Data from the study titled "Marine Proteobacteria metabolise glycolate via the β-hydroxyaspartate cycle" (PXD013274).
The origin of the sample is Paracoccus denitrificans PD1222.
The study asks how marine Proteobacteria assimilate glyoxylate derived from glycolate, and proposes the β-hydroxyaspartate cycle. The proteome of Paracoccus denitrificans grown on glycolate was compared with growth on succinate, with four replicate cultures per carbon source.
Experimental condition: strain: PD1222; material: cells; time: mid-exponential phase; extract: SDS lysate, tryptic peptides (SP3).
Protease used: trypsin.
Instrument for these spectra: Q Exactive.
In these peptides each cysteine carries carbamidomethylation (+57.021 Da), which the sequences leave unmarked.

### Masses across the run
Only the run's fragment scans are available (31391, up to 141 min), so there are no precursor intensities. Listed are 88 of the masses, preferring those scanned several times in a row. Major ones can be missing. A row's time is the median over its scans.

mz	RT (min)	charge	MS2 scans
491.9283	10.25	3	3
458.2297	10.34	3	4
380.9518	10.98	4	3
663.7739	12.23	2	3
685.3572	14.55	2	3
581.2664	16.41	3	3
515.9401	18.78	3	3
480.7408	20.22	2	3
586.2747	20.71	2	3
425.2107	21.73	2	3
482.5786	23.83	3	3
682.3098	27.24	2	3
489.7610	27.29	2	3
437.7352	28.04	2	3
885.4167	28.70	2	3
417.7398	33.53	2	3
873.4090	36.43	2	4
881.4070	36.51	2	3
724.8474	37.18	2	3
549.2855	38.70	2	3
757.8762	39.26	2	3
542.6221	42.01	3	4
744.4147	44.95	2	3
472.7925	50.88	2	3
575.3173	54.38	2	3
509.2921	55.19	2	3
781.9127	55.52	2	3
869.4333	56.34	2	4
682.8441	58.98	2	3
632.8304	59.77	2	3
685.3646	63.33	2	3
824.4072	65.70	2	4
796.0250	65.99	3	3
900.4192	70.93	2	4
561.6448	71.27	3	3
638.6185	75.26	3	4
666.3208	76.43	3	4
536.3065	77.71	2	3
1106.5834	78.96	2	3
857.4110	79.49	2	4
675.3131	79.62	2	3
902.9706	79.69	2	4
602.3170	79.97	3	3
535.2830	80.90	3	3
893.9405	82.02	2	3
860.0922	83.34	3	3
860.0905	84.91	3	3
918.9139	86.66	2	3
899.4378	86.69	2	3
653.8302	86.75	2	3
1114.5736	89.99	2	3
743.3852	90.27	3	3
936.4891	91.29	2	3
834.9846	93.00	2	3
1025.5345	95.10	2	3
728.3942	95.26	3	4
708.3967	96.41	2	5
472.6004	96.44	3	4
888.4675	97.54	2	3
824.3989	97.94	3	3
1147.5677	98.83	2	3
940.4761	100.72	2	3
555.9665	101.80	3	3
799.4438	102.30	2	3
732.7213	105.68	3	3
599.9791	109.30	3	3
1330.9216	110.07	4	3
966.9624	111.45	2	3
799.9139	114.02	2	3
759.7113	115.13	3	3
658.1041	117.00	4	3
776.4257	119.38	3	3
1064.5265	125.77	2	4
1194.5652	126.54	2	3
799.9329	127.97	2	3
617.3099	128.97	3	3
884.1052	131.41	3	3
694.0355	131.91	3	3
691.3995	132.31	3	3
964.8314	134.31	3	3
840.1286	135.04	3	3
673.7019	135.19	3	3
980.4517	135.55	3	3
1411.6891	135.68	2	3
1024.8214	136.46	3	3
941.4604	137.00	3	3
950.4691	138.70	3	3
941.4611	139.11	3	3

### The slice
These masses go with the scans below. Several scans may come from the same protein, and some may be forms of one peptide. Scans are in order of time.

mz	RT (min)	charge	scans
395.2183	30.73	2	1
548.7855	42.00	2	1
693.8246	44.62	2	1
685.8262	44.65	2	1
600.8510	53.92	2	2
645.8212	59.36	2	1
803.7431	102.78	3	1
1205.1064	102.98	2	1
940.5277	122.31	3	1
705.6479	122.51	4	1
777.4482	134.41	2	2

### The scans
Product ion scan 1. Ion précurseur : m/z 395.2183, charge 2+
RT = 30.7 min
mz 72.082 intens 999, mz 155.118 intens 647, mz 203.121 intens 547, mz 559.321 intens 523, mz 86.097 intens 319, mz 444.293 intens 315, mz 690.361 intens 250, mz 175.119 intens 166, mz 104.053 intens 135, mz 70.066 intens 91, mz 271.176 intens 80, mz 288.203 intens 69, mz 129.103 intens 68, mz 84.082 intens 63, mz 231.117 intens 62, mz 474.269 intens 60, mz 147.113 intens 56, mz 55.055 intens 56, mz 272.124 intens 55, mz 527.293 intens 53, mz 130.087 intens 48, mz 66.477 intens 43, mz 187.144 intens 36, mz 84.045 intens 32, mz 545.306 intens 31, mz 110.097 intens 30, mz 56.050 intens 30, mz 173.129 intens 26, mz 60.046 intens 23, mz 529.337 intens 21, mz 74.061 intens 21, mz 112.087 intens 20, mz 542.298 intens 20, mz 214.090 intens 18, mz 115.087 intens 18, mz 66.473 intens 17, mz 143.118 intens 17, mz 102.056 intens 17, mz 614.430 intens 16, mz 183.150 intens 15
Candidate peptides: {"VMDGVIR": 0.99}
Fragment matches:
72.082 → imm V
86.097 → imm L/I
104.053 → imm M
112.087 → imm R-17
175.119 → y1
203.121 → a2
231.117 → b2
271.176 → y2-17
272.124 → internal DGV
288.203 → y2
444.293 → y4
542.298 → y5-17
559.321 → y5
690.361 → y6

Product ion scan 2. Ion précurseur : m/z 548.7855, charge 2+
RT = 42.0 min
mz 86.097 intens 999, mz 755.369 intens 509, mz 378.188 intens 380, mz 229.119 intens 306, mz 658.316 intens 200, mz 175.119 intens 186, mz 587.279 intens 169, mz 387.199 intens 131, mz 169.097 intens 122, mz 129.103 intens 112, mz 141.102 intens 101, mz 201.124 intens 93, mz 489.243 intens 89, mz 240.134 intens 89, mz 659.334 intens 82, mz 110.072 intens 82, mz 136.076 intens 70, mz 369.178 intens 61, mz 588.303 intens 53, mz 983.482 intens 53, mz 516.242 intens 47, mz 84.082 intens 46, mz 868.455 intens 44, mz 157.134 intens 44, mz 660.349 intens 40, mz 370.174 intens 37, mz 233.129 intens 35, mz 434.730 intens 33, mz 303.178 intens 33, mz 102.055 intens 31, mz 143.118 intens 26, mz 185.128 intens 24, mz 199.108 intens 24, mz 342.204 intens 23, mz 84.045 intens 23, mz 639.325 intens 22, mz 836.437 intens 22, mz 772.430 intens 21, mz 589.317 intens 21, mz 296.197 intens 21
Candidate peptides: {"IDLPAAEPDR": 0.99}
Fragment matches:
84.045 → imm E-18
86.097 → imm L/I
102.055 → imm E
141.102 → internal PA-28
169.097 → internal PA
175.119 → y1
201.124 → a2
229.119 → b2
240.134 → internal PAA
342.204 → b3
369.178 → internal PAAE
370.174 → y3-17
378.188 → y7^2+
387.199 → y3
434.730 → y8^2+
516.242 → y4
587.279 → y5
658.316 → y6
755.369 → y7
868.455 → y8
983.482 → y9

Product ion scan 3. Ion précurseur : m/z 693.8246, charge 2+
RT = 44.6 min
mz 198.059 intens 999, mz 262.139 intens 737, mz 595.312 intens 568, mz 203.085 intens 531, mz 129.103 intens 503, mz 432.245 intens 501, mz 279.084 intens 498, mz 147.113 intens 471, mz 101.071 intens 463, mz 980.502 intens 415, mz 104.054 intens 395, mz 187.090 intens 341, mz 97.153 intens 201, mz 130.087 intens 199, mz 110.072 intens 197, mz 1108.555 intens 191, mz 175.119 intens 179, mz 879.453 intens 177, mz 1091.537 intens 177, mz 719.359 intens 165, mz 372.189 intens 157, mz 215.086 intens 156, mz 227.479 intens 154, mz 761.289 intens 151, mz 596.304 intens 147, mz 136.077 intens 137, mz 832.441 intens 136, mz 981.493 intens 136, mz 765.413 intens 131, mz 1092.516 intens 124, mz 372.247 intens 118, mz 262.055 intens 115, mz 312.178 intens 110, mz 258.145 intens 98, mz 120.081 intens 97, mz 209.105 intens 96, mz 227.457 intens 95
Candidate peptides: {"MM[Oxidation]QTNAVYGIDK": 0.65, "M[Oxidation]MQTNAVYGIDK": 0.35}
Fragment matches, taking the likeliest candidate:
101.071 → imm Q
104.054 → imm M
129.103 → y1-18
130.087 → y1-17
136.077 → imm Y
147.113 → y1
215.086 → b2-64
262.139 → y2
279.084 → b2
432.245 → y4
595.312 → y5
765.413 → y7
879.453 → y8
980.502 → y9
1091.537 → y10-17
1108.555 → y10

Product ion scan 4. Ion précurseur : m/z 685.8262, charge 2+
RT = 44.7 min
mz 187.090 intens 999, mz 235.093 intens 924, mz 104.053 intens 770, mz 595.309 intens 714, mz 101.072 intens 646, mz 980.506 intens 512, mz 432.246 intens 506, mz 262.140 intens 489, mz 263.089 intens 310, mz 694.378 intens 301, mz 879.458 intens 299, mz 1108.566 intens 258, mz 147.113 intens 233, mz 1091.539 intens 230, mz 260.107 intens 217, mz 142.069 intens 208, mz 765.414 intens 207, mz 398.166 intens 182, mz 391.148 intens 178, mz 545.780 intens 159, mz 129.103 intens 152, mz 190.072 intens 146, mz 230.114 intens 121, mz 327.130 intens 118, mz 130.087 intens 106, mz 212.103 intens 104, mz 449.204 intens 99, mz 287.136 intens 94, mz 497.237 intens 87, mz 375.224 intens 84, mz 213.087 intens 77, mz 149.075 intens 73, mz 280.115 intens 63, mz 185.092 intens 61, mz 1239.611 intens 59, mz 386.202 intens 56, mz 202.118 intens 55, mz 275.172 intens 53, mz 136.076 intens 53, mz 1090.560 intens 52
Candidate peptides: {"MMQTNAVYGIDK": 0.99}
Fragment matches:
101.072 → imm Q
104.053 → imm M
129.103 → y1-18
130.087 → y1-17
136.076 → imm Y
147.113 → y1
202.118 → internal QT-28
212.103 → internal QT-18
230.114 → internal QT
235.093 → a2
260.107 → internal MQ
262.140 → y2
263.089 → b2
287.136 → internal TNA
375.224 → y3
386.202 → internal TNAV
391.148 → b3
432.246 → y4
449.204 → internal YGID
545.780 → y10-18^2+
595.309 → y5
694.378 → y6
765.414 → y7
879.458 → y8
980.506 → y9
1090.560 → y10-18
1091.539 → y10-17
1108.566 → y10
1239.611 → y11

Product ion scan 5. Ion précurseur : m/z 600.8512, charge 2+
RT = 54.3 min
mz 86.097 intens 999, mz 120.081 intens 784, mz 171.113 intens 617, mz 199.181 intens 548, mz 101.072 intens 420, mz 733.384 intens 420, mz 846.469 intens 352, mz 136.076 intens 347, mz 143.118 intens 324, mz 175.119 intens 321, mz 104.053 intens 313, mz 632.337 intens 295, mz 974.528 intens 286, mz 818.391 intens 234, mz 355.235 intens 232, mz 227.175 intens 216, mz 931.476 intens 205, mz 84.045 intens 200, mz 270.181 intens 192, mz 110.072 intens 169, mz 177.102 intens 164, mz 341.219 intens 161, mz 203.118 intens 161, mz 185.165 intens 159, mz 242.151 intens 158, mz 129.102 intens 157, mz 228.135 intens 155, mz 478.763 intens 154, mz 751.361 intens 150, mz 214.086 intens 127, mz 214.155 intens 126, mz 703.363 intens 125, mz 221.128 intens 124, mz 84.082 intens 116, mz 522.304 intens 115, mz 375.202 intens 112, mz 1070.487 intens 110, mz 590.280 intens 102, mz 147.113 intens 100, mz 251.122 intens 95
Candidate peptides: {"LIQLTGTVAER": 0.99}
Fragment matches:
84.045 → imm E-18
86.097 → imm L/I
101.072 → imm Q
175.119 → y1
199.181 → a2
227.175 → b2
355.235 → b3
375.202 → y3
478.763 → y9-18^2+
632.337 → y6
733.384 → y7
846.469 → y8
974.528 → y9
Another precursor seems to contribute: VAVLDIDGEAAK, charge 2, m/z 600.83; its peaks: y1 147.113, b2 171.113, b3 270.181, y6 590.280, y7 703.363, y8 818.391, y9 931.476

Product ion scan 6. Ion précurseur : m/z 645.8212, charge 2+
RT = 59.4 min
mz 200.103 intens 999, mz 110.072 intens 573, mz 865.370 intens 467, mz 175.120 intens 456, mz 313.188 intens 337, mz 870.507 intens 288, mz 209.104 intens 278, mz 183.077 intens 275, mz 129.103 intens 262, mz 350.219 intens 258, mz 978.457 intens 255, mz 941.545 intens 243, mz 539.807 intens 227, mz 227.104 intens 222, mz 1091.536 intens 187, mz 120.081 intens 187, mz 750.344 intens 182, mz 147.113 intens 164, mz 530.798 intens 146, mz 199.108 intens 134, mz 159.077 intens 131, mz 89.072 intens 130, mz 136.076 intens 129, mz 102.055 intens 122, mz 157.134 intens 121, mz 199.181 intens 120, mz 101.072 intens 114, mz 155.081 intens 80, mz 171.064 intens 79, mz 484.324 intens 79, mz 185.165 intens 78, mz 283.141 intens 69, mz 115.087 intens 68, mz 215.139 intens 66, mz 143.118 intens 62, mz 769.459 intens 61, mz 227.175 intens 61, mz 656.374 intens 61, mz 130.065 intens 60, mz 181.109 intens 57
Candidate peptides: {"AQLLDSMDIER": 0.99}
Fragment matches:
101.072 → imm Q
102.055 → imm E
175.120 → y1
183.077 → b2-17
199.181 → internal LL-28
200.103 → b2
227.175 → internal LL
313.188 → b3
750.344 → y6
865.370 → y7
978.457 → y8
1091.536 → y9

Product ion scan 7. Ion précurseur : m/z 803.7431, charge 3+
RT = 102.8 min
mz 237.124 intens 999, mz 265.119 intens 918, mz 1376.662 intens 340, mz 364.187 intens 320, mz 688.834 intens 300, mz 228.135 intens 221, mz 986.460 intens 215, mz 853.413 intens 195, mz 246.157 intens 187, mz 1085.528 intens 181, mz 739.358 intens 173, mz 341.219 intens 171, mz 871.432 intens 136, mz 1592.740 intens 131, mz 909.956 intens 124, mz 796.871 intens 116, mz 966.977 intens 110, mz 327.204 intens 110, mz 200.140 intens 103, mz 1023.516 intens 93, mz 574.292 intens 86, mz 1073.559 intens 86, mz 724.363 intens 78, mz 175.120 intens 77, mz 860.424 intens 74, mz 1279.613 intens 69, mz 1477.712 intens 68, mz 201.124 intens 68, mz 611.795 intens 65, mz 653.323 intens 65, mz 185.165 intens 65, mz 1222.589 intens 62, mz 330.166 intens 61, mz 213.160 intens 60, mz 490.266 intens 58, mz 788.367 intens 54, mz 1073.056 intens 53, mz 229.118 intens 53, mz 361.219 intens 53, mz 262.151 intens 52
Candidate peptides: {"TYVLNLIDTPGHVDFAYEVSR": 0.99}
Fragment matches:
175.120 → y1
185.165 → internal VL-28
200.140 → internal LN-28
201.124 → internal ID-28
213.160 → internal VL
228.135 → internal LN
229.118 → internal ID
237.124 → a2
262.151 → y2
265.119 → b2
327.204 → internal VLN
330.166 → internal IDT
341.219 → internal LNL
361.219 → y3
364.187 → b3
490.266 → y4
574.292 → b5-17
611.795 → y10^2+
653.323 → y5
688.834 → y12^2+
724.363 → y6
739.358 → y13^2+
796.871 → y14^2+
853.413 → y15^2+
871.432 → y7
909.956 → y16^2+
966.977 → y17^2+
986.460 → y8
1023.516 → y18^2+
1073.056 → y19^2+
1073.559 → y19^2+ iso1
1085.528 → y9
1222.589 → y10
1279.613 → y11
1376.662 → y12
1477.712 → y13
1592.740 → y14

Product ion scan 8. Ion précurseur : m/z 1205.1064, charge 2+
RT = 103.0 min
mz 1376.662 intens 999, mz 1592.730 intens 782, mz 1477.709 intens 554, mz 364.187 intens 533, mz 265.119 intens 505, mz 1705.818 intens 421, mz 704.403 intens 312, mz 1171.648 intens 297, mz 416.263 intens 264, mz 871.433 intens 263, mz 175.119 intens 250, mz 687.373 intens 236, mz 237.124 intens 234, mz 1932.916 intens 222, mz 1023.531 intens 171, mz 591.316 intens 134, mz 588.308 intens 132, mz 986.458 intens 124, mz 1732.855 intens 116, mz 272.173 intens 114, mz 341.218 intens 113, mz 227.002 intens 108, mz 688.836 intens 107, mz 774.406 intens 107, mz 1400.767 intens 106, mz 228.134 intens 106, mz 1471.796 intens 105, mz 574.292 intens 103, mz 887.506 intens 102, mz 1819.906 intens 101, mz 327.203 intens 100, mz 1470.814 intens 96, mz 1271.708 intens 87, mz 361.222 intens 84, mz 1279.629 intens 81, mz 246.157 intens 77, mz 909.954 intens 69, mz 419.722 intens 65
Same neutral mass as scan 7, in a different charge state and at about the same time. Recurring here: scan 7's y7, y8, y12, y12^2+, y13, y14, y16^2+ and y18^2+.
Candidate peptides: {"TYVLNLIDTPGHVDFAYEVSR": 0.99}
Fragment matches:
175.119 → y1
228.134 → internal LN
237.124 → a2
265.119 → b2
327.203 → internal VLN
341.218 → internal LNL
361.222 → y3
364.187 → b3
574.292 → b5-17
591.316 → b5
687.373 → b6-17
688.836 → y12^2+
704.403 → b6
871.433 → y7
909.954 → y16^2+
986.458 → y8
1023.531 → y18^2+
1376.662 → y12
1477.709 → y13
1592.730 → y14
1705.818 → y15

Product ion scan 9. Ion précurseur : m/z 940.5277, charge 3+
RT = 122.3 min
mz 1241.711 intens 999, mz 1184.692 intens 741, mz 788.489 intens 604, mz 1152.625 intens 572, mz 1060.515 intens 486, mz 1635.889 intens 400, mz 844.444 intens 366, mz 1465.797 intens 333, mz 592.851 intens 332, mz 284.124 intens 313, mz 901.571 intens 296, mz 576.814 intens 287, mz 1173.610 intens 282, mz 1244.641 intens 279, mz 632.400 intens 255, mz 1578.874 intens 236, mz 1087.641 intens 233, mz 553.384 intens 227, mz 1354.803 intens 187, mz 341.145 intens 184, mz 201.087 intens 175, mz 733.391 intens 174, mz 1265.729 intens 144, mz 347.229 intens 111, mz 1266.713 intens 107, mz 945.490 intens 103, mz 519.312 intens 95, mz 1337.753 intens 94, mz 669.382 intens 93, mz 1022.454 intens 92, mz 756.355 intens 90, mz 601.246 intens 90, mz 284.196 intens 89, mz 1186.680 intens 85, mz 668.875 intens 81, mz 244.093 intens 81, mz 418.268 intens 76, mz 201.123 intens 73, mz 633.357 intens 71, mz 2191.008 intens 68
Candidate peptides: {"LAVLRPQMQDIAELGPGEIGVLTASIK": 0.99}
Fragment matches:
201.087 → internal AE
201.123 → y4-17^2+
244.093 → internal QD
284.124 → internal PGE
284.196 → b3
341.145 → internal GPGE
347.229 → y3
418.268 → y4
519.312 → y5
553.384 → b5
576.814 → b10^2+
592.851 → y12^2+
632.400 → y6
633.357 → b11^2+
668.875 → b12^2+
669.382 → y14-17^2+
733.391 → b13^2+
788.489 → y8
901.571 → y9
1087.641 → y11
1152.625 → b10
1184.692 → y12
1241.711 → y13
1354.803 → y14
1465.797 → b13
1578.874 → b14
1635.889 → b15

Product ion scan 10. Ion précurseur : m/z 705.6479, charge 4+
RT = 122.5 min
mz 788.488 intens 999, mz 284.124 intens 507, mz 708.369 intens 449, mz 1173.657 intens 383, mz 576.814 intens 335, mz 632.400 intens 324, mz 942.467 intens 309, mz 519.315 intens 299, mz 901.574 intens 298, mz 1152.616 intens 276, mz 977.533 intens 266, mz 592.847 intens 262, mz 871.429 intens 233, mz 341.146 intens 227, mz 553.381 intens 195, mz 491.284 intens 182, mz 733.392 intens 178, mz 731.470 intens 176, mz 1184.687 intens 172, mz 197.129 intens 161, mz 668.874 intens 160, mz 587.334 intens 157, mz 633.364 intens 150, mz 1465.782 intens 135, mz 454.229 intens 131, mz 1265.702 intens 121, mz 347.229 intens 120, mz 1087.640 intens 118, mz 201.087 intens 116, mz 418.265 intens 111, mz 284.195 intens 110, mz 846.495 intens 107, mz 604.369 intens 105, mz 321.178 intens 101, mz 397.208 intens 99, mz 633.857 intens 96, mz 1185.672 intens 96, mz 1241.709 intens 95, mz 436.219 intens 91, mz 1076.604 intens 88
The same neutral mass as scan 9, in a different charge state and at about the same time. Recurring here: scan 9's y5, y6, y8, y9, y11, y12, y12^2+ and y13.
Candidate peptides: {"LAVLRPQMQDIAELGPGEIGVLTASIK": 0.99}
Fragment matches:
201.087 → internal AE
284.124 → internal PGE
284.195 → b3
341.146 → internal GPGE
347.229 → y3
397.208 → internal ELGP
418.265 → y4
454.229 → internal PGEIG
519.315 → y5
553.381 → b5
576.814 → b10^2+
592.847 → y12^2+
632.400 → y6
633.364 → b11^2+
668.874 → b12^2+
731.470 → y7
733.392 → b13^2+
788.488 → y8
901.574 → y9
1087.640 → y11
1152.616 → b10
1184.687 → y12
1241.709 → y13
1265.702 → b11
1465.782 → b13
Another precursor seems to contribute: HGVVSVEYAPVMELLGLSSK, charge 3, m/z 705.71; its peaks: y3 321.178, y5 491.284, y6 604.369, b7 708.369, y8 846.495, b8 871.429, b9 942.467, y9 977.533, y10 1076.604, y11 1173.657

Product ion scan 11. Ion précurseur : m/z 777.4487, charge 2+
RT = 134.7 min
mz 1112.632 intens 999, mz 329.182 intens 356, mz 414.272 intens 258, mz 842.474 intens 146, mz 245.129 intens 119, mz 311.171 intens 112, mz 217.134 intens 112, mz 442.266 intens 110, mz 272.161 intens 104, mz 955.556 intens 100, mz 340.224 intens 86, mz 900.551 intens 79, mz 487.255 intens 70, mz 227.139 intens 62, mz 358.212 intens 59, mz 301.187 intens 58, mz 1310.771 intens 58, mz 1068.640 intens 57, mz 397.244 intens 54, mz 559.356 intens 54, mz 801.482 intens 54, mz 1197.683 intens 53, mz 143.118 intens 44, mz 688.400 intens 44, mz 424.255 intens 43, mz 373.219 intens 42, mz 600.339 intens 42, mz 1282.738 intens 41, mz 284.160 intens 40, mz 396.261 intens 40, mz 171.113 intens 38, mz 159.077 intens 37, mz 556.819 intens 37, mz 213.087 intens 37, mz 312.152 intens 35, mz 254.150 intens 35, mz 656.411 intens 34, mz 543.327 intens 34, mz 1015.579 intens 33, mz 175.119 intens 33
Candidate peptides: {"TGLGIPDVLEAIVTR": 0.99}
Fragment matches:
143.118 → internal GL-28
159.077 → b2
171.113 → internal GL
175.119 → y1
213.087 → internal PD
254.150 → b3-18
272.161 → b3
301.187 → a4
311.171 → b4-18
329.182 → b4
358.212 → y3-17
414.272 → a5
424.255 → b5-18
442.266 → b5
556.819 → y10^2+
559.356 → y5
688.400 → y6
801.482 → y7
900.551 → y8
1015.579 → y9
1112.632 → y10
1282.738 → y12

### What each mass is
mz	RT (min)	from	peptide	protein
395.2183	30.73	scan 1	VMDGVIR	lepA
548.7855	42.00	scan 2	IDLPAAEPDR	lepA
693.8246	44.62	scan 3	MM[Oxidation]QTNAVYGIDK (site uncertain)	lepA
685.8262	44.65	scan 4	MMQTNAVYGIDK	lepA
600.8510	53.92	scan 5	LIQLTGTVAER	lepA
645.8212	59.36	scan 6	AQLLDSMDIER	lepA
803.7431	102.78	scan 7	TYVLNLIDTPGHVDFAYEVSR	lepA
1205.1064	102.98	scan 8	TYVLNLIDTPGHVDFAYEVSR	lepA
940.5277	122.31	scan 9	LAVLRPQMQDIAELGPGEIGVLTASIK	lepA
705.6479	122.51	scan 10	LAVLRPQMQDIAELGPGEIGVLTASIK	lepA
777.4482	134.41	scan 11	TGLGIPDVLEAIVTR	lepA

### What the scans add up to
- Scans 1, 2, 3, 4, 5, 6, 7, 8, 9, 10 and 11: 8 peptides of Elongation factor 4 (lepA, A1BAD7). These scans cover residues 42-52, 56-66, 88-108, 151-160, 183-197, 230-236 and 243-281 of its 614 residues.